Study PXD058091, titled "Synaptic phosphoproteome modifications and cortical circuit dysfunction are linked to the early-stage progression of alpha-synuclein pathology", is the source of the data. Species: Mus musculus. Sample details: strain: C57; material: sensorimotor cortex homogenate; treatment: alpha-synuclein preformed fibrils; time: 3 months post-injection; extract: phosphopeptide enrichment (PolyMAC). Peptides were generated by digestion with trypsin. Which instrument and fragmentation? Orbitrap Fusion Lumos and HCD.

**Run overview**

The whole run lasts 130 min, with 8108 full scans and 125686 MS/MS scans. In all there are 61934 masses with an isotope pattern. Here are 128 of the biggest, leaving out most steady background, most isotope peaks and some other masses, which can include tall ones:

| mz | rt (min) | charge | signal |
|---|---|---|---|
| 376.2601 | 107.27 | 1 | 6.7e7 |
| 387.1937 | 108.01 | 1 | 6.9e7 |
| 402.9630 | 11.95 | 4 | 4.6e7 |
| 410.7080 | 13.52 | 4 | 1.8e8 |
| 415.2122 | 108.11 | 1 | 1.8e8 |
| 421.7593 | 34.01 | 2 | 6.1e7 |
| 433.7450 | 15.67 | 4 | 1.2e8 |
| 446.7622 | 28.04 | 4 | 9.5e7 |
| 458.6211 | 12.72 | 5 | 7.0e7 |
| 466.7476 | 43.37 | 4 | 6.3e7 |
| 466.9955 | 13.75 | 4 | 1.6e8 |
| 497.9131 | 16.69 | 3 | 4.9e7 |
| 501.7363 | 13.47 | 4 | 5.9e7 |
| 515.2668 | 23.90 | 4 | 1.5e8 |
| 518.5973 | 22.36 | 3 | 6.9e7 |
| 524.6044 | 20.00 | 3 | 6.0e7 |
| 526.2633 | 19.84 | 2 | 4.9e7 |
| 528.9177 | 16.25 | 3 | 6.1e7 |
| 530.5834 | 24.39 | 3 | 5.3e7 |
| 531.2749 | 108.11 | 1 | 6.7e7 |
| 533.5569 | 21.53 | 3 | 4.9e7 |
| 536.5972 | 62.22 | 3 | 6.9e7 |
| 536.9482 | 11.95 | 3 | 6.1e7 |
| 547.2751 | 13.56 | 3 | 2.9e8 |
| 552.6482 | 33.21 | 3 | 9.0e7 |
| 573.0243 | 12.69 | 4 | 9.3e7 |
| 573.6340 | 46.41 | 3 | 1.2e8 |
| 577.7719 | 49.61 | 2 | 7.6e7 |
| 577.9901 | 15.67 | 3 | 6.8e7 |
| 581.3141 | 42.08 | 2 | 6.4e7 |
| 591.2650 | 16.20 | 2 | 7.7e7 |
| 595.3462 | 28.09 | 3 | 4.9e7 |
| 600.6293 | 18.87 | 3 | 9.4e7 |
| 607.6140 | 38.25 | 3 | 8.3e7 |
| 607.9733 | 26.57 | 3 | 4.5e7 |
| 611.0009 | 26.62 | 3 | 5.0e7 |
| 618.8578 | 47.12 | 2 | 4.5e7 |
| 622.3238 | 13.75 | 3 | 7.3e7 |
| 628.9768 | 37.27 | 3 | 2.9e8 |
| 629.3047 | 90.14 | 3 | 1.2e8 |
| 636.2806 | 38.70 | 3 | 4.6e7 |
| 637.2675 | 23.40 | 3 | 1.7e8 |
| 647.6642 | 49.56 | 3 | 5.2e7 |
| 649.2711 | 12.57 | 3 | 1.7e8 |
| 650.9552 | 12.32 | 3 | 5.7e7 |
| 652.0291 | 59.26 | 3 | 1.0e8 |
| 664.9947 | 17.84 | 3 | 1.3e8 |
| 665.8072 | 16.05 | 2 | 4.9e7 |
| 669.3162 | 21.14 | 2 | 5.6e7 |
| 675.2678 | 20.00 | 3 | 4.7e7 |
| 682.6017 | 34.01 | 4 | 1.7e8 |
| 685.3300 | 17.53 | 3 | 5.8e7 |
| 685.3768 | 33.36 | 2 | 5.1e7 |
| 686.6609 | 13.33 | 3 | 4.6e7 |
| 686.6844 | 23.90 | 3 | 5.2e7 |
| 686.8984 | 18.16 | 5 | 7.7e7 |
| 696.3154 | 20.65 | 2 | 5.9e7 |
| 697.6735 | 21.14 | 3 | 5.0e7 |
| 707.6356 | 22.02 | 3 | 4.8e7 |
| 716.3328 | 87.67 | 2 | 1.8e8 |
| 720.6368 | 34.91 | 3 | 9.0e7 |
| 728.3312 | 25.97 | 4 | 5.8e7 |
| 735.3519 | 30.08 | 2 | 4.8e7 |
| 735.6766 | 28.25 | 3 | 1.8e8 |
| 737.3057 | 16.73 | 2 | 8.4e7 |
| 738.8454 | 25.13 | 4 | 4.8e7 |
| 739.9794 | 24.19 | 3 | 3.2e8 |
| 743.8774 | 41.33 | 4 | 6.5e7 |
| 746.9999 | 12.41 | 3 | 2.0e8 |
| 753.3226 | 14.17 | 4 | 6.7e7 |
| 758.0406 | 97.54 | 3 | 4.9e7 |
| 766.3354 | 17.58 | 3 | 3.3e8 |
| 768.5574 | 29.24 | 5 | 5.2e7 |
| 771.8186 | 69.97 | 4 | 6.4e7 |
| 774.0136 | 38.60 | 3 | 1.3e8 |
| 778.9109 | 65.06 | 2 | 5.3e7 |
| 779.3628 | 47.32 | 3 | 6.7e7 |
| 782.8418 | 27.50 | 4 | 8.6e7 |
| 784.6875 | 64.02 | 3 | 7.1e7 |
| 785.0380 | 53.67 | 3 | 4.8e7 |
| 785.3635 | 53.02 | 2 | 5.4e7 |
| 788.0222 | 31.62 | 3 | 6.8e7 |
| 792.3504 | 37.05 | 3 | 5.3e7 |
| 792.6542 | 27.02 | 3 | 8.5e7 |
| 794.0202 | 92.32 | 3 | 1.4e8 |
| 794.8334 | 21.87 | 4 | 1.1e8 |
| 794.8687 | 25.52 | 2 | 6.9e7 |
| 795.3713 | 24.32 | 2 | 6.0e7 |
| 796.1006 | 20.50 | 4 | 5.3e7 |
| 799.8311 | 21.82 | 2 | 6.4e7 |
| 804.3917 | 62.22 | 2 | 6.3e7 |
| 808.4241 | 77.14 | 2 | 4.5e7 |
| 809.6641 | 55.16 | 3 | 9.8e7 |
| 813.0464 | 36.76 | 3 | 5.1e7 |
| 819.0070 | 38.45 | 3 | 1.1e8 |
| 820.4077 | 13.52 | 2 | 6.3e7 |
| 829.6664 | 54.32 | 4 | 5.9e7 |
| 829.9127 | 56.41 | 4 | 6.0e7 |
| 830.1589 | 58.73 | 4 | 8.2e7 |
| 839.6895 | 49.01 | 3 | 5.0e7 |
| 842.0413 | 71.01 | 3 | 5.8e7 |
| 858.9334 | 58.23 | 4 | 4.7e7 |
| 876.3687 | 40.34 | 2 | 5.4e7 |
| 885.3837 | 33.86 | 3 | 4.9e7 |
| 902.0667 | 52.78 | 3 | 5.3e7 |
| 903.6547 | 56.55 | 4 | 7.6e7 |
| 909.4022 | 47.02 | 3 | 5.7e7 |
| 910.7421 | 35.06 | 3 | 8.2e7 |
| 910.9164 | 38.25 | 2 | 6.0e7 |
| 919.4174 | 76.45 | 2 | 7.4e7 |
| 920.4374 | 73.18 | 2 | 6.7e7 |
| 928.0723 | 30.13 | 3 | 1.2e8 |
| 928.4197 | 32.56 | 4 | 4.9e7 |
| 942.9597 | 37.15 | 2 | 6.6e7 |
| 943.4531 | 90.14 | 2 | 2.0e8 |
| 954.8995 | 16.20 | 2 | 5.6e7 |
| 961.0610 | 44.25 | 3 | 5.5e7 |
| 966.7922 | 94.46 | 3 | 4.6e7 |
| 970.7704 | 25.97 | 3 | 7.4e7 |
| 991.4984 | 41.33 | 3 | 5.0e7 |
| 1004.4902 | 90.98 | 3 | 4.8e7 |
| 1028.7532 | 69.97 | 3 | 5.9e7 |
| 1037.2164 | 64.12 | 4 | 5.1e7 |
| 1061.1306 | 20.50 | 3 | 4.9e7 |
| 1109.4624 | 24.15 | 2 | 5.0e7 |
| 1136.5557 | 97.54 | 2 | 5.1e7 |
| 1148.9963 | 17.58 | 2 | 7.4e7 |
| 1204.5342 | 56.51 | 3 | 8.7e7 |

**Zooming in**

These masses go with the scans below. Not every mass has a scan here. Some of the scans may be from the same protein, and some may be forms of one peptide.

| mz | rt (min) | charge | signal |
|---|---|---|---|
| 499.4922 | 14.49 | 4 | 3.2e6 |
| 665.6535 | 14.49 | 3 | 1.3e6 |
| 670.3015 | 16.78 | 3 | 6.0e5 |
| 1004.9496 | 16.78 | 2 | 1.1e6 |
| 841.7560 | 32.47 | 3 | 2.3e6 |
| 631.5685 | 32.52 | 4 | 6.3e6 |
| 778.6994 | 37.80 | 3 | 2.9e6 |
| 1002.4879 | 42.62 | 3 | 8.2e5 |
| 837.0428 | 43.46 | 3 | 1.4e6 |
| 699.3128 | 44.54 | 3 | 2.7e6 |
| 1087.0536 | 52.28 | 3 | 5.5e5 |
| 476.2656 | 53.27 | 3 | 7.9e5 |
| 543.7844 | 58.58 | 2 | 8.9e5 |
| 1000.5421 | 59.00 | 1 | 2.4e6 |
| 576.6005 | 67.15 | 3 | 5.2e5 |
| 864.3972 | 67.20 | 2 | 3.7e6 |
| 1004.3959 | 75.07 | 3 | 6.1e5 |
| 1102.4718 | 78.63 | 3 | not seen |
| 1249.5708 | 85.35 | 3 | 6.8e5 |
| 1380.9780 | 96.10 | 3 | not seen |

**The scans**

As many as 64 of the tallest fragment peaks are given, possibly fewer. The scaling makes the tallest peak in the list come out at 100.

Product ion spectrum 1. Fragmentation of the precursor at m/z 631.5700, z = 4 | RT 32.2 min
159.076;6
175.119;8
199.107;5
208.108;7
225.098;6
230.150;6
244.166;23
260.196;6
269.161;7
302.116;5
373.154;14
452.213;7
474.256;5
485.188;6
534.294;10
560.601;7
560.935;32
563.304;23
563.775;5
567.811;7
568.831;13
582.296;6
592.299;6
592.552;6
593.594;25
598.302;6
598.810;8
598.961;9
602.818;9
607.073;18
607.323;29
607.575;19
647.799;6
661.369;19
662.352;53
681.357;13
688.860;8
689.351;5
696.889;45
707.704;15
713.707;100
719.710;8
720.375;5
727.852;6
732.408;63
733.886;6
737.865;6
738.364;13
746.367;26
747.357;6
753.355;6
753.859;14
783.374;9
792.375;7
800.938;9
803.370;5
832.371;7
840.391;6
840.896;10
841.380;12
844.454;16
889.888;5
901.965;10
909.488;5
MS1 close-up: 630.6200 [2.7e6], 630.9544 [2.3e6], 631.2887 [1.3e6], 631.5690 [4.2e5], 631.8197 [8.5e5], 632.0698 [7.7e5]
Candidate sequences:
  GTKPGS[Phospho]LDSHAAGQPLPRPSVSQR (fair, 70%)
  GT[Phospho]KPGSLDSHAAGQPLPRPSVSQR (speculative, 20%)
The doubt is over which residue is modified.
Protein: 1-phosphatidylinositol 4,5-bisphosphate phosphodiesterase eta-2 (Plch2, A2AP18)
Peak annotations under the best match:
159.076;6 "b2"
175.119;8 "y1"
199.107;5 "none"
208.108;7 "none"
225.098;6 "none"
230.150;6 "none"
244.166;23 "none"
260.196;6 "none"
269.161;7 "b3-H2O"
302.116;5 "none"
373.154;14 "none"
452.213;7 "none"
474.256;5 "none"
485.188;6 "none"
534.294;10 "y15+++"
560.601;7 "none"
560.935;32 "none"
563.304;23 "y16+++"
563.775;5 "none"
567.811;7 "none"
568.831;13 "y10++"
582.296;6 "none"
592.299;6 "none"
592.552;6 "none"
593.594;25 "none"
598.302;6 "none"
598.810;8 "none"
598.961;9 "none"
602.818;9 "none"
607.073;18 "precursor-H3PO4++++"
607.323;29 "precursor-H3PO4++++ iso1"
607.575;19 "precursor-H3PO4++++ iso2"
647.799;6 "none"
661.369;19 "y12++"
662.352;53 "none"
681.357;13 "none"
688.860;8 "none"
689.351;5 "none"
696.889;45 "y13++"
707.704;15 "none"
713.707;100 "none"
719.710;8 "none"
720.375;5 "none"
727.852;6 "none"
732.408;63 "y14++"
733.886;6 "none"
737.865;6 "none"
738.364;13 "none"
746.367;26 "y21+++"
747.357;6 "none"
753.355;6 "none"
753.859;14 "none"
783.374;9 "none"
792.375;7 "none"
800.938;9 "y15++"
803.370;5 "none"
832.371;7 "none"
840.391;6 "none"
840.896;10 "none"
841.380;12 "none"
844.454;16 "y16++"
889.888;5 "none"
901.965;10 "y17++"
909.488;5 "y8-NH3"

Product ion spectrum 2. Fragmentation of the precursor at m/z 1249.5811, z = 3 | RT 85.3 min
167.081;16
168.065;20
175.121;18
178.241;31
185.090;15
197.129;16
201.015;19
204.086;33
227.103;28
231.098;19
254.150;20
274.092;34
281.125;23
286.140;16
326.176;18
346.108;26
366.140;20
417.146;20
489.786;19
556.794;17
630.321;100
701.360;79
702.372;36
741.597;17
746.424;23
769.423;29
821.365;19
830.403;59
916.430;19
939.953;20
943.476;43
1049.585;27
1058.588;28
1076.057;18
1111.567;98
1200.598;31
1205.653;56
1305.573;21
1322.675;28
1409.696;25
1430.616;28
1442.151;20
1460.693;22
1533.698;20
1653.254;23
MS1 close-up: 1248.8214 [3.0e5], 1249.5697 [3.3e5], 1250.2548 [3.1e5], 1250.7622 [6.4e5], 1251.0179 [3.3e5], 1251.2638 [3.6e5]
Candidate sequences:
  GFPELALGTQDAGSEGAADDVAPS[Phospho]SPNPALEAPTQER via the M+1 peak (tentative, 40%)
  GFPELALGTQDAGS[Phospho]EGAADDVAPSSPNPALEAPTQER via the M+1 peak (speculative, 25%)
  GFPELALGTQDAGSEGAADDVAPSS[Phospho]PNPALEAPTQER via the M+1 peak (speculative, 20%)
The doubt is over which residue is modified.
Protein: 1-phosphatidylinositol 4,5-bisphosphate phosphodiesterase eta-2 (Plch2, A2AP18)
Peak annotations under the best match:
167.081;16 "none"
168.065;20 "none"
175.121;18 "y1"
178.241;31 "none"
185.090;15 "none"
197.129;16 "none"
201.015;19 "none"
204.086;33 "none"
227.103;28 "none"
231.098;19 "none"
254.150;20 "none"
274.092;34 "none"
281.125;23 "none"
286.140;16 "internal-DVA"
326.176;18 "none"
346.108;26 "none"
366.140;20 "none"
417.146;20 "none"
489.786;19 "none"
556.794;17 "none"
630.321;100 "y5"
701.360;79 "y6"
702.372;36 "none"
741.597;17 "none"
746.424;23 "none"
769.423;29 "none"
821.365;19 "none"
830.403;59 "y7"
916.430;19 "none"
939.953;20 "none"
943.476;43 "y8"
1049.585;27 "none"
1058.588;28 "none"
1076.057;18 "none"
1111.567;98 "y10"
1200.598;31 "b12"
1205.653;56 "none"
1305.573;21 "none"
1322.675;28 "y12"
1409.696;25 "y13"
1430.616;28 "y28++"
1442.151;20 "none"
1460.693;22 "none"
1533.698;20 "none"
1653.254;23 "none"

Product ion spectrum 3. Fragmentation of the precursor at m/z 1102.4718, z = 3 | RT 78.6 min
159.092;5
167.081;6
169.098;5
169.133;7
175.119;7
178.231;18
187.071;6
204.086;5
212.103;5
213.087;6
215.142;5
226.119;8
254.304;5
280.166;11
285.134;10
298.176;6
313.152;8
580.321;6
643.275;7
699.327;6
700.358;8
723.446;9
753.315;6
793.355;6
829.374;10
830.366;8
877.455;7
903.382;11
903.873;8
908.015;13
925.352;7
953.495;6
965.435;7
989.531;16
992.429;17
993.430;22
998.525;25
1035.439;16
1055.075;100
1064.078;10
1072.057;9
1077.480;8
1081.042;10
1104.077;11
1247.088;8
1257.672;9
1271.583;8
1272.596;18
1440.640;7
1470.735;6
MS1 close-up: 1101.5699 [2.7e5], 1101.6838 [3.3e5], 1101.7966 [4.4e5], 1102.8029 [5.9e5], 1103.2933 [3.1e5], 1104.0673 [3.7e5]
Candidate sequences: unidentified

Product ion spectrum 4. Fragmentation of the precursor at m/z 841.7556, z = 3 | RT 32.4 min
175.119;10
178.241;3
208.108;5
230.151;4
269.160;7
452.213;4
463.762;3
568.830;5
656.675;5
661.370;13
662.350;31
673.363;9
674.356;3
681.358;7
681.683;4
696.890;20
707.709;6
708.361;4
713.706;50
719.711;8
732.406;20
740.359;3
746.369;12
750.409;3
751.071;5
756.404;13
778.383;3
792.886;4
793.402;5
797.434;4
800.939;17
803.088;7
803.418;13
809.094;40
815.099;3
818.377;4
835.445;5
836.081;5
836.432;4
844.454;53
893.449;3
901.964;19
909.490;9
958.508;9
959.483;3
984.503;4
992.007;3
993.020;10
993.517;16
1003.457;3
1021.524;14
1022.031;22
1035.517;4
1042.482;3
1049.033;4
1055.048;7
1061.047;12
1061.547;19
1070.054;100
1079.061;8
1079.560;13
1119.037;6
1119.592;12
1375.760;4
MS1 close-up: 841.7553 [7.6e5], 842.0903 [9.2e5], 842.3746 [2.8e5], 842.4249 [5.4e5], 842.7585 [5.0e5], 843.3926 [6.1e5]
Candidate sequences:
  GTKPGS[Phospho]LDSHAAGQPLPRPSVSQR (firm, 99%)
Protein: 1-phosphatidylinositol 4,5-bisphosphate phosphodiesterase eta-2 (Plch2, A2AP18)
Peak annotations:
175.119;10 "y1"
178.241;3 "none"
208.108;5 "none"
230.151;4 "internal-TK"
269.160;7 "b3-H2O"
452.213;4 "none"
463.762;3 "y8++"
568.830;5 "y10++"
656.675;5 "none"
661.370;13 "y12++"
662.350;31 "none"
673.363;9 "y6"
674.356;3 "none"
681.358;7 "none"
681.683;4 "none"
696.890;20 "y13++"
707.709;6 "none"
708.361;4 "none"
713.706;50 "none"
719.711;8 "none"
732.406;20 "y14++"
740.359;3 "none"
746.369;12 "y21+++"
750.409;3 "none"
751.071;5 "none"
756.404;13 "none"
778.383;3 "none"
792.886;4 "none"
793.402;5 "none"
797.434;4 "none"
800.939;17 "y15++"
803.088;7 "none"
803.418;13 "none"
809.094;40 "precursor-H3PO4+++"
815.099;3 "none"
818.377;4 "none"
835.445;5 "y16-H2O++"
836.081;5 "precursor-NH3+++"
836.432;4 "none"
844.454;53 "y16++"
893.449;3 "y17-NH3++"
901.964;19 "y17++"
909.490;9 "y8-NH3"
958.508;9 "y18++"
959.483;3 "none"
984.503;4 "none"
992.007;3 "none"
993.020;10 "y19-H3PO4++"
993.517;16 "y19-H3PO4++ iso1"
1003.457;3 "none"
1021.524;14 "y20-H3PO4++"
1022.031;22 "y20-H3PO4++ iso1"
1035.517;4 "none"
1042.482;3 "none"
1049.033;4 "none"
1055.048;7 "none"
1061.047;12 "none"
1061.547;19 "none"
1070.054;100 "y21-H3PO4++"
1079.061;8 "none"
1079.560;13 "none"
1119.037;6 "y21++"
1119.592;12 "none"
1375.760;4 "none"

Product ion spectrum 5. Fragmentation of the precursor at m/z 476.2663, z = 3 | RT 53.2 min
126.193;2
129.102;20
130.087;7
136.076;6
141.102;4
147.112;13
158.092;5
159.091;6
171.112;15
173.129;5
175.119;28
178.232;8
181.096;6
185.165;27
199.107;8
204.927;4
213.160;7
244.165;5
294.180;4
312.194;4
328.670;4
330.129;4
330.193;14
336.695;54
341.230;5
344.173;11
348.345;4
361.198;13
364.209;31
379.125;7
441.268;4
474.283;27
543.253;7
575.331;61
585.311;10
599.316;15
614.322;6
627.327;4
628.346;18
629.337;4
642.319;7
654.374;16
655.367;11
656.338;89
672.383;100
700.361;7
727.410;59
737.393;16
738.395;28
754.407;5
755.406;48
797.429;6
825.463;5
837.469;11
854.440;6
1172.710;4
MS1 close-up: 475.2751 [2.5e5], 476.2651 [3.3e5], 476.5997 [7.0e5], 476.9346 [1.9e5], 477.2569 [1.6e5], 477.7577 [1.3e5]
Candidate sequences:
  IAREEGVPTLWR (firm, 99%)
Protein: Mitochondrial 2-oxoglutarate/malate carrier protein (Slc25a11, Q9CR62)
Peak annotations:
126.193;2 "none"
129.102;20 "none"
130.087;7 "none"
136.076;6 "none"
141.102;4 "none"
147.112;13 "none"
158.092;5 "y1-NH3"
159.091;6 "immonium W"
171.112;15 "internal-PT-CO"
173.129;5 "none"
175.119;28 "y1"
178.232;8 "none"
181.096;6 "internal-PT-H2O"
185.165;27 "none"
199.107;8 "internal-PT"
204.927;4 "none"
213.160;7 "none"
244.165;5 "none"
294.180;4 "internal-PTL-H2O"
312.194;4 "internal-PTL"
328.670;4 "b6++"
330.129;4 "none"
330.193;14 "none"
336.695;54 "y5++"
341.230;5 "b3"
344.173;11 "y2-NH3"
348.345;4 "none"
361.198;13 "y2"
364.209;31 "none"
379.125;7 "none"
441.268;4 "none"
474.283;27 "y3"
543.253;7 "none"
575.331;61 "y4"
585.311;10 "none"
599.316;15 "b5"
614.322;6 "none"
627.327;4 "none"
628.346;18 "a6"
629.337;4 "none"
642.319;7 "none"
654.374;16 "y5-H2O"
655.367;11 "none"
656.338;89 "b6"
672.383;100 "y5"
700.361;7 "none"
727.410;59 "a7"
737.393;16 "b7-H2O"
738.395;28 "none"
754.407;5 "none"
755.406;48 "b7"
797.429;6 "none"
825.463;5 "none"
837.469;11 "none"
854.440;6 "none"
1172.710;4 "none"

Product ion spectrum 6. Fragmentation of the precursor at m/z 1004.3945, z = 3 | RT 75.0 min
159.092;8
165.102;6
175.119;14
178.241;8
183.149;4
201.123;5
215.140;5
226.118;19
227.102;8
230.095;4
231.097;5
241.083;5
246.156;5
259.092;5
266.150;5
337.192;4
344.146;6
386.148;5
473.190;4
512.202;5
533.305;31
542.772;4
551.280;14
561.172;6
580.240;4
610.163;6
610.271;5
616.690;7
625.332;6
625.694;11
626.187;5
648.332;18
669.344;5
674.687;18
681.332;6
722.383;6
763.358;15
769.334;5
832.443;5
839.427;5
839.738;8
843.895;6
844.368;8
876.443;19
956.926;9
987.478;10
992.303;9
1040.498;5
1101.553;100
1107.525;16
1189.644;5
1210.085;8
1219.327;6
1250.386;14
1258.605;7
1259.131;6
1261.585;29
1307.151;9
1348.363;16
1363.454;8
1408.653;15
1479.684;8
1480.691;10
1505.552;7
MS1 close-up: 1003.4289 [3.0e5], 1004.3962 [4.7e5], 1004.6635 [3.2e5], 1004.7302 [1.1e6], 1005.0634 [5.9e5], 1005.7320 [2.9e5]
Candidate sequences:
  ATDSHS[Phospho]DS[Phospho]EEELAAFC[Carbamidomethyl]PQLDDSTVAR (speculative, 30%)
  ATDS[Phospho]HS[Phospho]DSEEELAAFC[Carbamidomethyl]PQLDDSTVAR (speculative, 20%)
  ATDS[Phospho]HSDS[Phospho]EEELAAFC[Carbamidomethyl]PQLDDSTVAR (speculative, 15%)
  AT[Phospho]DSHS[Phospho]DSEEELAAFC[Carbamidomethyl]PQLDDSTVAR (speculative, 10%)
The doubt is over which residue is modified.
Protein: Reticulophagy regulator 3 (Retreg3, Q9CQV4), if the peptide is right
Peak annotations under the best match:
159.092;8 "none"
165.102;6 "none"
175.119;14 "y1"
178.241;8 "none"
183.149;4 "none"
201.123;5 "internal-TV"
215.140;5 "none"
226.118;19 "internal-PQ"
227.102;8 "none"
230.095;4 "none"
231.097;5 "internal-EE-CO"
241.083;5 "internal-EE-H2O"
246.156;5 "y2"
259.092;5 "internal-EE"
266.150;5 "none"
337.192;4 "none"
344.146;6 "internal-LDD"
386.148;5 "internal-C[Carbamidomethyl]PQ"
473.190;4 "none"
512.202;5 "none"
533.305;31 "y5"
542.772;4 "y10-NH3++"
551.280;14 "y10++"
561.172;6 "b10-H3PO4++"
580.240;4 "none"
610.163;6 "b10++"
610.271;5 "none"
616.690;7 "none"
625.332;6 "none"
625.694;11 "b11-H3PO4++"
626.187;5 "none"
648.332;18 "y6"
669.344;5 "none"
674.687;18 "b11++"
681.332;6 "none"
722.383;6 "none"
763.358;15 "y7"
769.334;5 "none"
832.443;5 "none"
839.427;5 "none"
839.738;8 "none"
843.895;6 "none"
844.368;8 "none"
876.443;19 "y8"
956.926;9 "none"
987.478;10 "y9-NH3"
992.303;9 "b9-H3PO4"
1040.498;5 "none"
1101.553;100 "y10"
1107.525;16 "none"
1189.644;5 "none"
1210.085;8 "none"
1219.327;6 "b10"
1250.386;14 "b11-H3PO4"
1258.605;7 "none"
1259.131;6 "none"
1261.585;29 "y11"
1307.151;9 "none"
1348.363;16 "b11"
1363.454;8 "none"
1408.653;15 "y12"
1479.684;8 "y13"
1480.691;10 "y13 iso1"
1505.552;7 "b14-H3PO4"

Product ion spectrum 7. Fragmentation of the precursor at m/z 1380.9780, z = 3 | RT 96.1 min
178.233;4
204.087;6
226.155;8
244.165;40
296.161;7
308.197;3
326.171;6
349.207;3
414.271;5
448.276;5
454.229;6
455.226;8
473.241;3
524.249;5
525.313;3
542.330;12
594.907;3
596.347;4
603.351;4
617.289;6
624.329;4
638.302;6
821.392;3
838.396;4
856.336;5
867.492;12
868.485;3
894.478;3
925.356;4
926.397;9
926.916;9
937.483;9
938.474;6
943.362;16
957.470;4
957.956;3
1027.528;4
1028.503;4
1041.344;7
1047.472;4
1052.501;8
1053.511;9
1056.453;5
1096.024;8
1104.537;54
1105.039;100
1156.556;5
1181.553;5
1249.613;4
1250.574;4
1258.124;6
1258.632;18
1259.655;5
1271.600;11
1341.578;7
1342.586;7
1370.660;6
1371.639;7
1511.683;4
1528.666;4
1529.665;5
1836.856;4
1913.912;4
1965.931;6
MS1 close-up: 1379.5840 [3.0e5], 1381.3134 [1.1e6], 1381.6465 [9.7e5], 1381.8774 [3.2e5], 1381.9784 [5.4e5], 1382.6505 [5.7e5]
Candidate sequences:
  ASNSLIS[Phospho]GLSQDEEDPPLPPTPMNSLVDEC[Carbamidomethyl]PLDQGLPK (tentative, 45%)
  ASNSLISGLS[Phospho]QDEEDPPLPPTPMNSLVDEC[Carbamidomethyl]PLDQGLPK (speculative, 30%)
  ASNS[Phospho]LISGLSQDEEDPPLPPTPMNSLVDEC[Carbamidomethyl]PLDQGLPK (speculative, 10%)
The doubt is over which residue is modified.
Protein: Exopolyphosphatase PRUNE1 (Prune1, Q8BIW1)
Peak annotations under the best match:
178.233;4 "none"
204.087;6 "none"
226.155;8 "y2-H2O"
244.165;40 "y2"
296.161;7 "internal-PPT"
308.197;3 "internal-PPL"
326.171;6 "internal-PLD"
349.207;3 "none"
414.271;5 "y4"
448.276;5 "none"
454.229;6 "internal-PLDQ"
455.226;8 "b5-H2O"
473.241;3 "b5"
524.249;5 "none"
525.313;3 "none"
542.330;12 "y5"
594.907;3 "none"
596.347;4 "none"
603.351;4 "internal-PPLPPT"
617.289;6 "none"
624.329;4 "none"
638.302;6 "none"
821.392;3 "none"
838.396;4 "none"
856.336;5 "none"
867.492;12 "y8"
868.485;3 "none"
894.478;3 "none"
925.356;4 "none"
926.397;9 "none"
926.916;9 "none"
937.483;9 "none"
938.474;6 "none"
943.362;16 "none"
957.470;4 "none"
957.956;3 "none"
1027.528;4 "y9"
1028.503;4 "none"
1041.344;7 "none"
1047.472;4 "none"
1052.501;8 "none"
1053.511;9 "none"
1056.453;5 "none"
1096.024;8 "y20-NH3++"
1104.537;54 "y20++"
1105.039;100 "y20++ iso1"
1156.556;5 "y10"
1181.553;5 "none"
1249.613;4 "y23-NH3++"
1250.574;4 "none"
1258.124;6 "y23++"
1258.632;18 "none"
1259.655;5 "none"
1271.600;11 "y11"
1341.578;7 "none"
1342.586;7 "none"
1370.660;6 "y12"
1371.639;7 "y25-NH3++"
1511.683;4 "none"
1528.666;4 "b15-H3PO4"
1529.665;5 "b15-H3PO4 iso1"
1836.856;4 "none"
1913.912;4 "none"
1965.931;6 "none"

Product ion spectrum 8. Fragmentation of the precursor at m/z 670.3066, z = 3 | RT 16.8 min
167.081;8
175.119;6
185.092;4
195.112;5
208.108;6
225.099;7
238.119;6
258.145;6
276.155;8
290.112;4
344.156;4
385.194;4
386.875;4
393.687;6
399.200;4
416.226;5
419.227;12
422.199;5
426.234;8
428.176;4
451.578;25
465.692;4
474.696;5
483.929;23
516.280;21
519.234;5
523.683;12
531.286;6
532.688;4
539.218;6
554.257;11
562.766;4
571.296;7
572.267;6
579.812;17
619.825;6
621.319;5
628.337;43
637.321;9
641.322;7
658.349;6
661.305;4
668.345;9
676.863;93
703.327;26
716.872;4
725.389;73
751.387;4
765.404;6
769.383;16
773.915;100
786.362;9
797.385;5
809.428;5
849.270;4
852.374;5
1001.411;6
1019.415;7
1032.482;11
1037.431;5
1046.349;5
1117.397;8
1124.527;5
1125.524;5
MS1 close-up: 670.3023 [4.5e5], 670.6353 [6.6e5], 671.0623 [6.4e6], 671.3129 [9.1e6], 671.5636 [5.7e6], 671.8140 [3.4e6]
Candidate sequences:
  TPVQSQQPSATT[Phospho]PSGADEK (good, 85%)
Protein: 26S proteasome non-ATPase regulatory subunit 2 (Psmd2, Q8VDM4)
Peak annotations:
167.081;8 "none"
175.119;6 "none"
185.092;4 "none"
195.112;5 "none"
208.108;6 "none"
225.099;7 "none"
238.119;6 "none"
258.145;6 "y2-H2O"
276.155;8 "y2"
290.112;4 "none"
344.156;4 "none"
385.194;4 "none"
386.875;4 "none"
393.687;6 "y8-H3PO4++"
399.200;4 "none"
416.226;5 "none"
419.227;12 "none"
422.199;5 "none"
426.234;8 "b4"
428.176;4 "none"
451.578;25 "none"
465.692;4 "none"
474.696;5 "none"
483.929;23 "none"
516.280;21 "none"
519.234;5 "y5"
523.683;12 "none"
531.286;6 "none"
532.688;4 "none"
539.218;6 "none"
554.257;11 "none"
562.766;4 "none"
571.296;7 "none"
572.267;6 "none"
579.812;17 "none"
619.825;6 "none"
621.319;5 "none"
628.337;43 "none"
637.321;9 "none"
641.322;7 "b6"
658.349;6 "none"
661.305;4 "none"
668.345;9 "none"
676.863;93 "none"
703.327;26 "y7"
716.872;4 "none"
725.389;73 "none"
751.387;4 "none"
765.404;6 "none"
769.383;16 "b7"
773.915;100 "none"
786.362;9 "y8-H3PO4"
797.385;5 "none"
809.428;5 "none"
849.270;4 "none"
852.374;5 "none"
1001.411;6 "none"
1019.415;7 "none"
1032.482;11 "none"
1037.431;5 "none"
1046.349;5 "none"
1117.397;8 "none"
1124.527;5 "none"
1125.524;5 "none"

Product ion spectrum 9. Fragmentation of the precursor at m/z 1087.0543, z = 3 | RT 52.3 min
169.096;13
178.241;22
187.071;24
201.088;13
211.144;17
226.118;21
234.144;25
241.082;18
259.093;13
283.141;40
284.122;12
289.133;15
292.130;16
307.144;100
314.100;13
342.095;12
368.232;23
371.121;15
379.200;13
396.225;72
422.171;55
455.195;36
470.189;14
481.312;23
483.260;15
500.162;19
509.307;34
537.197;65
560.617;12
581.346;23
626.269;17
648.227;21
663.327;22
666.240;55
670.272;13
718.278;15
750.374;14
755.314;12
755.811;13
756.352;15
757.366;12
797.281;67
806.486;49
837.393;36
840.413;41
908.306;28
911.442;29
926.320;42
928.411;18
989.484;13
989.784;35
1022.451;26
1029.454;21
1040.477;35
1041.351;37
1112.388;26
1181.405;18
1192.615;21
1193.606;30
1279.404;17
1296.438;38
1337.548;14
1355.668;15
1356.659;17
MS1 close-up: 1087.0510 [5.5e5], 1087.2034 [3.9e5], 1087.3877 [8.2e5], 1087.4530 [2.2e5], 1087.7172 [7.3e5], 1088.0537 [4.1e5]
Candidate sequences:
  LPANISEDAEEGEVS[Phospho]DEDS[Phospho]ADEMEDDC[Carbamidomethyl]K (firm, 99%)
Protein: 1-phosphatidylinositol 4,5-bisphosphate phosphodiesterase eta-2 (Plch2, A2AP18)
Peak annotations:
169.096;13 "internal-PA"
178.241;22 "none"
187.071;24 "internal-DA"
201.088;13 "internal-AE"
211.144;17 "b2"
226.118;21 "none"
234.144;25 "none"
241.082;18 "internal-EE-H2O"
259.093;13 "internal-EE"
283.141;40 "internal-PAN"
284.122;12 "none"
289.133;15 "y2-H2O"
292.130;16 "none"
307.144;100 "y2"
314.100;13 "none"
342.095;12 "none"
368.232;23 "a4"
371.121;15 "none"
379.200;13 "b4-NH3"
396.225;72 "b4"
422.171;55 "y3"
455.195;36 "none"
470.189;14 "none"
481.312;23 "a5"
483.260;15 "internal-PANIS"
500.162;19 "none"
509.307;34 "b5"
537.197;65 "y4"
560.617;12 "none"
581.346;23 "none"
626.269;17 "none"
648.227;21 "y5-H2O"
663.327;22 "none"
666.240;55 "y5"
670.272;13 "none"
718.278;15 "none"
750.374;14 "none"
755.314;12 "none"
755.811;13 "none"
756.352;15 "none"
757.366;12 "none"
797.281;67 "y6"
806.486;49 "none"
837.393;36 "none"
840.413;41 "b8"
908.306;28 "y7-H2O"
911.442;29 "b9"
926.320;42 "y7"
928.411;18 "none"
989.484;13 "none"
989.784;35 "none"
1022.451;26 "none"
1029.454;21 "none"
1040.477;35 "none"
1041.351;37 "y8"
1112.388;26 "y9"
1181.405;18 "y10-H3PO4"
1192.615;21 "none"
1193.606;30 "none"
1279.404;17 "none"
1296.438;38 "y11-H3PO4"
1337.548;14 "none"
1355.668;15 "none"
1356.659;17 "none"

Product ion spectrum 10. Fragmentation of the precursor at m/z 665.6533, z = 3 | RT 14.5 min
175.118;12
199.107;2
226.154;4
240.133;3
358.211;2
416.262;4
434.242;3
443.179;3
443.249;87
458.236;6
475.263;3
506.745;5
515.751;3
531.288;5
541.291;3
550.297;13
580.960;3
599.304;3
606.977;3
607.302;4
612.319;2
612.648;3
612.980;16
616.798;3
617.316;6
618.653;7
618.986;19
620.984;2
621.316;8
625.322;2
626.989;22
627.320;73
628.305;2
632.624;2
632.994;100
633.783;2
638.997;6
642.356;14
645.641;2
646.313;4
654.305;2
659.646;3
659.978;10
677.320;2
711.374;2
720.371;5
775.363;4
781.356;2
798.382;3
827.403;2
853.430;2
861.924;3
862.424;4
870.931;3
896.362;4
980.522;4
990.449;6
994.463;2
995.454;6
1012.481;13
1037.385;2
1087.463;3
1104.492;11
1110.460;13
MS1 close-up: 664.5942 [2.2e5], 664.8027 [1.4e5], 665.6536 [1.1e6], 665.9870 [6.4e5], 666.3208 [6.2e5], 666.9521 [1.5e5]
Candidate sequences:
  ARTES[Phospho]RDVDSRPEIQR (good, 90%)
Protein: CKLF-like MARVEL transmembrane domain-containing protein 4 (Cmtm4, Q8CJ61)
Peak annotations:
175.118;12 "y1"
199.107;2 "none"
226.154;4 "none"
240.133;3 "none"
358.211;2 "none"
416.262;4 "y3"
434.242;3 "y7-H2O++"
443.179;3 "none"
443.249;87 "y7++"
458.236;6 "b4"
475.263;3 "none"
506.745;5 "b9-H3PO4++"
515.751;3 "none"
531.288;5 "none"
541.291;3 "y9-H2O++"
550.297;13 "y9++"
580.960;3 "none"
599.304;3 "none"
606.977;3 "none"
607.302;4 "none"
612.319;2 "none"
612.648;3 "none"
612.980;16 "none"
616.798;3 "none"
617.316;6 "none"
618.653;7 "none"
618.986;19 "none"
620.984;2 "none"
621.316;8 "none"
625.322;2 "none"
626.989;22 "none"
627.320;73 "none"
628.305;2 "b11-H3PO4++"
632.624;2 "none"
632.994;100 "precursor-H3PO4+++"
633.783;2 "none"
638.997;6 "none"
642.356;14 "y5"
645.641;2 "none"
646.313;4 "none"
654.305;2 "none"
659.646;3 "precursor-H2O+++"
659.978;10 "precursor-NH3+++"
677.320;2 "none"
711.374;2 "none"
720.371;5 "y12-H3PO4++"
775.363;4 "none"
781.356;2 "none"
798.382;3 "b7-H3PO4"
827.403;2 "none"
853.430;2 "none"
861.924;3 "b15-H3PO4++"
862.424;4 "b15-H3PO4++ iso1"
870.931;3 "none"
896.362;4 "b7"
980.522;4 "none"
990.449;6 "none"
994.463;2 "none"
995.454;6 "none"
1012.481;13 "b9-H3PO4"
1037.385;2 "none"
1087.463;3 "none"
1104.492;11 "none"
1110.460;13 "b9"

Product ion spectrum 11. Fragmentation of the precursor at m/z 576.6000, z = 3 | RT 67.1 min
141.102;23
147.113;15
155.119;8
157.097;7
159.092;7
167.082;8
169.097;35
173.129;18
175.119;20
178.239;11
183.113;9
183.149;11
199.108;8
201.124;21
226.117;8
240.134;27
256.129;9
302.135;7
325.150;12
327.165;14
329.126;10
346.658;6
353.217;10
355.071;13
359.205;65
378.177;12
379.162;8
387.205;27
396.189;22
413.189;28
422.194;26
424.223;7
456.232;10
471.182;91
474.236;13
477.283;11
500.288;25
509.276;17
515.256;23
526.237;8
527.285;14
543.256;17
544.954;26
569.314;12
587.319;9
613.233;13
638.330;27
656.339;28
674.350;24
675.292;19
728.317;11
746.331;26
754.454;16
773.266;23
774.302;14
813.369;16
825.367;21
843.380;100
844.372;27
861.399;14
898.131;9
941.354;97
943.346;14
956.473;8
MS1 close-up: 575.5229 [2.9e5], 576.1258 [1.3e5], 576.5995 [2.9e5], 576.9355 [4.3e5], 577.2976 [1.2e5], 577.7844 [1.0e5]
Candidate sequences:
  LSSPAAFLPAC[Carbamidomethyl]SS[Phospho]PSR (good, 90%)
  LSSPAAFLPAC[Carbamidomethyl]S[Phospho]SPSR (speculative, 10%)
The doubt is over which residue is modified.
Protein: C2 domain-containing protein 5 (C2cd5, Q7TPS5)
Peak annotations under the best match:
141.102;23 "internal-PA-CO"
147.113;15 "none"
155.119;8 "none"
157.097;7 "none"
159.092;7 "none"
167.082;8 "none"
169.097;35 "internal-PA"
173.129;18 "a2"
175.119;20 "y1"
178.239;11 "none"
183.113;9 "b2-H2O"
183.149;11 "none"
199.108;8 "none"
201.124;21 "b2"
226.117;8 "none"
240.134;27 "internal-PAA"
256.129;9 "internal-SPA"
302.135;7 "none"
325.150;12 "none"
327.165;14 "internal-SPAA"
329.126;10 "internal-PAC[Carbamidomethyl]"
346.658;6 "none"
353.217;10 "none"
355.071;13 "none"
359.205;65 "y3"
378.177;12 "none"
379.162;8 "none"
387.205;27 "internal-PAAF"
396.189;22 "none"
413.189;28 "none"
422.194;26 "y8-H3PO4++"
424.223;7 "none"
456.232;10 "none"
471.182;91 "y8++"
474.236;13 "none"
477.283;11 "none"
500.288;25 "internal-PAAFL"
509.276;17 "b6-H2O"
515.256;23 "y5-H3PO4"
526.237;8 "none"
527.285;14 "b6"
543.256;17 "none"
544.954;26 "none"
569.314;12 "none"
587.319;9 "none"
613.233;13 "y5"
638.330;27 "none"
656.339;28 "b7-H2O"
674.350;24 "b7"
675.292;19 "y6-H3PO4"
728.317;11 "none"
746.331;26 "y7-H3PO4"
754.454;16 "none"
773.266;23 "y6"
774.302;14 "none"
813.369;16 "none"
825.367;21 "none"
843.380;100 "y8-H3PO4"
844.372;27 "none"
861.399;14 "none"
898.131;9 "none"
941.354;97 "y8"
943.346;14 "none"
956.473;8 "y9-H3PO4"

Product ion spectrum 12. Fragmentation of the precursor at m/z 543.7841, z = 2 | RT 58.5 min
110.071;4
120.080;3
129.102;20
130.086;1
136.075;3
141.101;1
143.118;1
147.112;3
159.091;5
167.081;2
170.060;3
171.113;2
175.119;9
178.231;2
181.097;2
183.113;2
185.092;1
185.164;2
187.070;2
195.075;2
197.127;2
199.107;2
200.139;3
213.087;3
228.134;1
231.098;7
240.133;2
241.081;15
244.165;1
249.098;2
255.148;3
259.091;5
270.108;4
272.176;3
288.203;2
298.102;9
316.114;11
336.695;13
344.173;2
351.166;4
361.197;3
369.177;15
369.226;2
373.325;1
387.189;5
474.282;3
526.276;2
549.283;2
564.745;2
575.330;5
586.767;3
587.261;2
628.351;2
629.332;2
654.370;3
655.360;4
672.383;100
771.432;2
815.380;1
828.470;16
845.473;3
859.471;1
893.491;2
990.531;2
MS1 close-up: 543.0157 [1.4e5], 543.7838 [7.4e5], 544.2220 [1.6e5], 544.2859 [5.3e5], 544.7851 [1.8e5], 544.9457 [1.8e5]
Relative to scan 5, the neutral mass is about 340.22 Da lighter. Recurring here: scan 5's y1, y2, y3, y4, y5 and y5++. Shifted by that mass: that scan's b5 to 259.091 (b2 here), b6 to 316.114 (b3 here).
Candidate sequences:
  EEGVPTLWR (firm, 99%)
Protein: Mitochondrial 2-oxoglutarate/malate carrier protein (Slc25a11, Q9CR62)
Peak annotations:
110.071;4 "none"
120.080;3 "none"
129.102;20 "none"
130.086;1 "none"
136.075;3 "none"
141.101;1 "none"
143.118;1 "none"
147.112;3 "none"
159.091;5 "immonium W"
167.081;2 "none"
170.060;3 "none"
171.113;2 "internal-PT-CO"
175.119;9 "y1"
178.231;2 "none"
181.097;2 "internal-PT-H2O"
183.113;2 "none"
185.092;1 "none"
185.164;2 "none"
187.070;2 "internal-EG"
195.075;2 "none"
197.127;2 "internal-VP"
199.107;2 "internal-PT"
200.139;3 "none"
213.087;3 "none"
228.134;1 "none"
231.098;7 "a2"
240.133;2 "none"
241.081;15 "b2-H2O"
244.165;1 "none"
249.098;2 "none"
255.148;3 "none"
259.091;5 "b2"
270.108;4 "none"
272.176;3 "none"
288.203;2 "none"
298.102;9 "b3-H2O"
316.114;11 "b3"
336.695;13 "y5++"
344.173;2 "y2-NH3"
351.166;4 "none"
361.197;3 "y2"
369.177;15 "none"
369.226;2 "none"
373.325;1 "none"
387.189;5 "none"
474.282;3 "y3"
526.276;2 "none"
549.283;2 "none"
564.745;2 "none"
575.330;5 "y4"
586.767;3 "none"
587.261;2 "none"
628.351;2 "none"
629.332;2 "none"
654.370;3 "y5-H2O"
655.360;4 "y5-NH3"
672.383;100 "y5"
771.432;2 "none"
815.380;1 "none"
828.470;16 "y7"
845.473;3 "none"
859.471;1 "none"
893.491;2 "none"
990.531;2 "none"

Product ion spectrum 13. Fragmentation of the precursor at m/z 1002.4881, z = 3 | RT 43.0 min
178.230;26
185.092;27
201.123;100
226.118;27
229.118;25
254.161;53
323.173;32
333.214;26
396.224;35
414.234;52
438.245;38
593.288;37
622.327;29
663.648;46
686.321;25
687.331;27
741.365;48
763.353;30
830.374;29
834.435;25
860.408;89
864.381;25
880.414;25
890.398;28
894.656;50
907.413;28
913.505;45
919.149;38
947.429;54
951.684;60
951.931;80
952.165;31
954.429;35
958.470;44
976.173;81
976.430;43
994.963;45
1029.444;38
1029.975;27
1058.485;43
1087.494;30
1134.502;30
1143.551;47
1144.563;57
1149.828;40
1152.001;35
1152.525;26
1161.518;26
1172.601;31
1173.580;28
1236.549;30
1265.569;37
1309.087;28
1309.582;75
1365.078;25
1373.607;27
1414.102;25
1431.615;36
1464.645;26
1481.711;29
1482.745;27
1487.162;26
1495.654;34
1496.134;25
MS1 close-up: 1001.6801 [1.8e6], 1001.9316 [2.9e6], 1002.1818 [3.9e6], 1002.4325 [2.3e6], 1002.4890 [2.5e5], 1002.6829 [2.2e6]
Candidate sequences:
  RPTT[Phospho]PAPTPTTPPQPPDPSKPPPGPMQH via the M+1 peak (speculative, 25%)
  RPTTPAPT[Phospho]PTTPPQPPDPSKPPPGPMQH via the M+1 peak (speculative, 15%)
  RPTTPAPTPTT[Phospho]PPQPPDPSKPPPGPMQH via the M+1 peak (speculative, 10%)
  RPT[Phospho]TPAPTPTTPPQPPDPSKPPPGPMQH via the M+1 peak (speculative, 5%)
The doubt is over which residue is modified.
Protein: a variant or close relative of E3 ubiquitin-protein ligase PPP1R11 (Ppp1r11, Q8K1L5), if the peptide is right
Peak annotations under the best match:
178.230;26 "none"
185.092;27 "none"
201.123;100 "none"
226.118;27 "none"
229.118;25 "none"
254.161;53 "b2"
323.173;32 "none"
333.214;26 "none"
396.224;35 "none"
414.234;52 "none"
438.245;38 "b4-H3PO4"
593.288;37 "none"
622.327;29 "none"
663.648;46 "none"
686.321;25 "none"
687.331;27 "none"
741.365;48 "y14++"
763.353;30 "y7"
830.374;29 "none"
834.435;25 "none"
860.408;89 "y8"
864.381;25 "none"
880.414;25 "none"
890.398;28 "none"
894.656;50 "none"
907.413;28 "none"
913.505;45 "none"
919.149;38 "none"
947.429;54 "none"
951.684;60 "none"
951.931;80 "none"
952.165;31 "none"
954.429;35 "none"
958.470;44 "none"
976.173;81 "none"
976.430;43 "none"
994.963;45 "none"
1029.444;38 "none"
1029.975;27 "none"
1058.485;43 "none"
1087.494;30 "none"
1134.502;30 "none"
1143.551;47 "none"
1144.563;57 "none"
1149.828;40 "none"
1152.001;35 "none"
1152.525;26 "none"
1161.518;26 "none"
1172.601;31 "y11"
1173.580;28 "none"
1236.549;30 "none"
1265.569;37 "none"
1309.087;28 "none"
1309.582;75 "none"
1365.078;25 "none"
1373.607;27 "none"
1414.102;25 "none"
1431.615;36 "none"
1464.645;26 "none"
1481.711;29 "y14"
1482.745;27 "none"
1487.162;26 "none"
1495.654;34 "none"
1496.134;25 "none"

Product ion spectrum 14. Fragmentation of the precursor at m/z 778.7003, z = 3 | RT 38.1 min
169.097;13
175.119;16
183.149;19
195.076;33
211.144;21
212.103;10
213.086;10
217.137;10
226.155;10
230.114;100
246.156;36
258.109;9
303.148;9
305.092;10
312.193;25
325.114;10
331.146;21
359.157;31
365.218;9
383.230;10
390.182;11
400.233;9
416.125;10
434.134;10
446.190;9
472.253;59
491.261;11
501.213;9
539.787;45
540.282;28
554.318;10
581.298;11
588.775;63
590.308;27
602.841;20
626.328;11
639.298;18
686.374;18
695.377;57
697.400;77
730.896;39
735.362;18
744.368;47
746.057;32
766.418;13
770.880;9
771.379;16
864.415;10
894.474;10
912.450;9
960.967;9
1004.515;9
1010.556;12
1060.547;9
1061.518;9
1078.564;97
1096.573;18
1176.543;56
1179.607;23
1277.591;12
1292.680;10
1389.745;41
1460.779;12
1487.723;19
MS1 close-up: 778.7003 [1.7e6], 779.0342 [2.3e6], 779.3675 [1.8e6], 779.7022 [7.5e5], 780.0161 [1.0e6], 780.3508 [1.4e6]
Candidate sequences:
  TQESC[Carbamidomethyl]GIAPLTPSQS[Phospho]PKPEAR (firm, 98%)
Protein: Heat shock 70 kDa protein 12B (Hspa12b, Q9CZJ2)
Peak annotations:
169.097;13 "internal-AP"
175.119;16 "y1"
183.149;19 "internal-PL-CO"
195.076;33 "none"
211.144;21 "internal-PL"
212.103;10 "b2-H2O"
213.086;10 "b2-NH3"
217.137;10 "none"
226.155;10 "internal-PK"
230.114;100 "b2"
246.156;36 "y2"
258.109;9 "internal-QE"
303.148;9 "none"
305.092;10 "internal-SC[Carbamidomethyl]G"
312.193;25 "internal-PLT"
325.114;10 "none"
331.146;21 "internal-C[Carbamidomethyl]GI"
359.157;31 "b3"
365.218;9 "none"
383.230;10 "internal-APLT"
390.182;11 "none"
400.233;9 "none"
416.125;10 "none"
434.134;10 "internal-ESC[Carbamidomethyl]G"
446.190;9 "b4"
472.253;59 "y4"
491.261;11 "y9-H3PO4++"
501.213;9 "none"
539.787;45 "y10-H3PO4++"
540.282;28 "none"
554.318;10 "none"
581.298;11 "none"
588.775;63 "y10++"
590.308;27 "y11-H3PO4++"
602.841;20 "none"
626.328;11 "none"
639.298;18 "y11++"
686.374;18 "none"
695.377;57 "y13-H3PO4++"
697.400;77 "y6"
730.896;39 "y14-H3PO4++"
735.362;18 "y13-H2O++"
744.368;47 "y13++"
746.057;32 "none"
766.418;13 "y7-H3PO4"
770.880;9 "y14-H2O++"
771.379;16 "y14-NH3++"
864.415;10 "none"
894.474;10 "y8-H3PO4"
912.450;9 "none"
960.967;9 "none"
1004.515;9 "none"
1010.556;12 "none"
1060.547;9 "none"
1061.518;9 "none"
1078.564;97 "y10-H3PO4"
1096.573;18 "none"
1176.543;56 "y10"
1179.607;23 "y11-H3PO4"
1277.591;12 "y11"
1292.680;10 "none"
1389.745;41 "y13-H3PO4"
1460.779;12 "y14-H3PO4"
1487.723;19 "y13"

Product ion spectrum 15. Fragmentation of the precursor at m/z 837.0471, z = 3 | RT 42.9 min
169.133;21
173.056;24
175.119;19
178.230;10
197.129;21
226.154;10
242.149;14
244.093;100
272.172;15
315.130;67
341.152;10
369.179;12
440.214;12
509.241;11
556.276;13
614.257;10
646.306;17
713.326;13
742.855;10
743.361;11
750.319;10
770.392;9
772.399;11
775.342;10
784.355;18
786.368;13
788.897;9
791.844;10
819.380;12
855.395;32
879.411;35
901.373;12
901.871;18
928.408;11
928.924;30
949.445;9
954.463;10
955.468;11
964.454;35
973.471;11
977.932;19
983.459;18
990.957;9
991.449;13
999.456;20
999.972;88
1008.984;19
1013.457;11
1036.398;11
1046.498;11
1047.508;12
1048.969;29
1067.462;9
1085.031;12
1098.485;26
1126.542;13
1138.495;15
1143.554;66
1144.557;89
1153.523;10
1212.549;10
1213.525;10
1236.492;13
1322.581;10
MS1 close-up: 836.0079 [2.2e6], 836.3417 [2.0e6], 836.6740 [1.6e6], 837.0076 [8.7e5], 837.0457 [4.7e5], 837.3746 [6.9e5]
Candidate sequences:
  DGAAVAAVSADRDS[Phospho]PPC[Carbamidomethyl]AGLNATSR (fair, 65%)
  DGAAVAAVS[Phospho]ADRDSPPC[Carbamidomethyl]AGLNATSR (speculative, 25%)
The doubt is over which residue is modified.
Protein: Gap junction gamma-2 protein (Gjc2, Q8BQU6)
Peak annotations under the best match:
169.133;21 "none"
173.056;24 "b2"
175.119;19 "y1"
178.230;10 "none"
197.129;21 "none"
226.154;10 "none"
242.149;14 "internal-AAV"
244.093;100 "b3"
272.172;15 "none"
315.130;67 "b4"
341.152;10 "none"
369.179;12 "none"
440.214;12 "none"
509.241;11 "none"
556.276;13 "b7"
614.257;10 "none"
646.306;17 "none"
713.326;13 "none"
742.855;10 "none"
743.361;11 "none"
750.319;10 "none"
770.392;9 "none"
772.399;11 "y8-NH3"
775.342;10 "none"
784.355;18 "none"
786.368;13 "none"
788.897;9 "none"
791.844;10 "none"
819.380;12 "none"
855.395;32 "none"
879.411;35 "none"
901.373;12 "none"
901.871;18 "none"
928.408;11 "none"
928.924;30 "none"
949.445;9 "y9"
954.463;10 "none"
955.468;11 "none"
964.454;35 "none"
973.471;11 "none"
977.932;19 "none"
983.459;18 "none"
990.957;9 "none"
991.449;13 "none"
999.456;20 "none"
999.972;88 "none"
1008.984;19 "none"
1013.457;11 "none"
1036.398;11 "none"
1046.498;11 "y10"
1047.508;12 "y10 iso1"
1048.969;29 "none"
1067.462;9 "none"
1085.031;12 "none"
1098.485;26 "none"
1126.542;13 "y11-NH3"
1138.495;15 "none"
1143.554;66 "y11"
1144.557;89 "y11 iso1"
1153.523;10 "none"
1212.549;10 "none"
1213.525;10 "none"
1236.492;13 "none"
1322.581;10 "none"

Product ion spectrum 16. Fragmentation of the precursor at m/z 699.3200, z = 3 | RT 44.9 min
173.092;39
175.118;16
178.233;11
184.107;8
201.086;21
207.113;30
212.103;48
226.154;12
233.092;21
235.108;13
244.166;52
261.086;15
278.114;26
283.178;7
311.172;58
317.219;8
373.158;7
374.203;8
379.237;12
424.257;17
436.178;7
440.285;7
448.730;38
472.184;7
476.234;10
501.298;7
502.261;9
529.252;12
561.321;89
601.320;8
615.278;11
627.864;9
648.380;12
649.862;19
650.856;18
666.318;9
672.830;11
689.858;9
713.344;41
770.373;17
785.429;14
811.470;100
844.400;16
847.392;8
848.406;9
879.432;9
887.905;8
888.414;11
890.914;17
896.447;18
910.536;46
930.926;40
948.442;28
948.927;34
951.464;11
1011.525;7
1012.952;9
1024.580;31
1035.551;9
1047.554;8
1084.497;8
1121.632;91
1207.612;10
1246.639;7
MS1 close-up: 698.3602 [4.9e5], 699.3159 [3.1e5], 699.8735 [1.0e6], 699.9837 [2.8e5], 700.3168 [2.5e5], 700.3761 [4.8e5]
Candidate sequences:
  AYSSFNPVMSDPNRPPC[Carbamidomethyl]R via the M+1 peak (fair, 65%)
  AYSSFN[Deamidated]PVMSDPNRPPC[Carbamidomethyl]R (speculative, 20%)
Either deamidation, or the instrument picked a heavier isotope.
Protein: Carboxypeptidase E (Cpe, Q00493)
Peak annotations under the best match:
173.092;39 "none"
175.118;16 "y1"
178.233;11 "none"
184.107;8 "none"
201.086;21 "none"
207.113;30 "a2"
212.103;48 "none"
226.154;12 "none"
233.092;21 "none"
235.108;13 "b2"
244.166;52 "none"
261.086;15 "none"
278.114;26 "none"
283.178;7 "none"
311.172;58 "none"
317.219;8 "none"
373.158;7 "none"
374.203;8 "none"
379.237;12 "none"
424.257;17 "none"
436.178;7 "none"
440.285;7 "none"
448.730;38 "y7++"
472.184;7 "none"
476.234;10 "none"
501.298;7 "none"
502.261;9 "none"
529.252;12 "y4"
561.321;89 "none"
601.320;8 "none"
615.278;11 "y10++"
627.864;9 "none"
648.380;12 "none"
649.862;19 "none"
650.856;18 "none"
666.318;9 "none"
672.830;11 "none"
689.858;9 "none"
713.344;41 "y12++"
770.373;17 "y13++"
785.429;14 "none"
811.470;100 "none"
844.400;16 "none"
847.392;8 "none"
848.406;9 "b8-H2O"
879.432;9 "y7-NH3"
887.905;8 "none"
888.414;11 "none"
890.914;17 "none"
896.447;18 "y7"
910.536;46 "none"
930.926;40 "y16++"
948.442;28 "none"
948.927;34 "none"
951.464;11 "none"
1011.525;7 "none"
1012.952;9 "none"
1024.580;31 "none"
1035.551;9 "none"
1047.554;8 "none"
1084.497;8 "b10"
1121.632;91 "none"
1207.612;10 "none"
1246.639;7 "none"

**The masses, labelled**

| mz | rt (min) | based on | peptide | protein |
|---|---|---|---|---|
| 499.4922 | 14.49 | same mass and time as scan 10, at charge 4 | ARTES[Phospho]RDVDSRPEIQR | Cmtm4 |
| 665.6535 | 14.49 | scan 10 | ARTES[Phospho]RDVDSRPEIQR | Cmtm4 |
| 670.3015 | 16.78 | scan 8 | TPVQSQQPSATT[Phospho]PSGADEK | Psmd2 |
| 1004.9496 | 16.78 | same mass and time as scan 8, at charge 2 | TPVQSQQPSATT[Phospho]PSGADEK | Psmd2 |
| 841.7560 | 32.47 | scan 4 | GTKPGS[Phospho]LDSHAAGQPLPRPSVSQR | Plch2 |
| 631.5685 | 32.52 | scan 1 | GTKPGS[Phospho]LDSHAAGQPLPRPSVSQR (site uncertain) | Plch2 |
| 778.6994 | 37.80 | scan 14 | TQESC[Carbamidomethyl]GIAPLTPSQS[Phospho]PKPEAR | Hspa12b |
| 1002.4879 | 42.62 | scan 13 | RPTT[Phospho]PAPTPTTPPQPPDPSKPPPGPMQH via the M+1 peak (only a guess) | a variant or close relative of Ppp1r11, if the peptide is right |
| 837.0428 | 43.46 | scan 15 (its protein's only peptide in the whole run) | DGAAVAAVSADRDS[Phospho]PPC[Carbamidomethyl]AGLNATSR (site uncertain) | Gjc2 (rests on one peptide) |
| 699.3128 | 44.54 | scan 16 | AYSSFNPVMSDPNRPPC[Carbamidomethyl]R via the M+1 peak (uncertain) | Cpe |
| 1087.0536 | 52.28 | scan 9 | LPANISEDAEEGEVS[Phospho]DEDS[Phospho]ADEMEDDC[Carbamidomethyl]K | Plch2 |
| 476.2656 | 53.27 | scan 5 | IAREEGVPTLWR | Slc25a11 |
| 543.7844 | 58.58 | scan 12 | EEGVPTLWR | Slc25a11 |
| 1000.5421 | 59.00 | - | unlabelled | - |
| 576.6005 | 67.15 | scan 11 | LSSPAAFLPAC[Carbamidomethyl]SS[Phospho]PSR (site uncertain) | C2cd5 |
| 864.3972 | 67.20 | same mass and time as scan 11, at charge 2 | LSSPAAFLPAC[Carbamidomethyl]SS[Phospho]PSR (site uncertain) | C2cd5 |
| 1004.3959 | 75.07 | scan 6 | ATDSHS[Phospho]DS[Phospho]EEELAAFC[Carbamidomethyl]PQLDDSTVAR (only a guess) | Retreg3, if the peptide is right |
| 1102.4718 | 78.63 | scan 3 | unlabelled | - |
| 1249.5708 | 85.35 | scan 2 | GFPELALGTQDAGSEGAADDVAPS[Phospho]SPNPALEAPTQER via the M+1 peak (site uncertain) | Plch2 |
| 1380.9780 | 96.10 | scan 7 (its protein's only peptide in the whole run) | ASNSLIS[Phospho]GLSQDEEDPPLPPTPMNSLVDEC[Carbamidomethyl]PLDQGLPK (site uncertain) | Prune1 (rests on one peptide) |

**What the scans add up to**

- Scans 1, 2, 4 and 9: 3 peptides of 1-phosphatidylinositol 4,5-bisphosphate phosphodiesterase eta-2 (Plch2, A2AP18). These scans cover residues 547-574, 982-1005 and 1024-1060 of its 1501 residues.
- Scans 5 and 12: 2 peptides of Mitochondrial 2-oxoglutarate/malate carrier protein (Slc25a11, Q9CR62). These scans cover residues 171-182 of its 314 residues.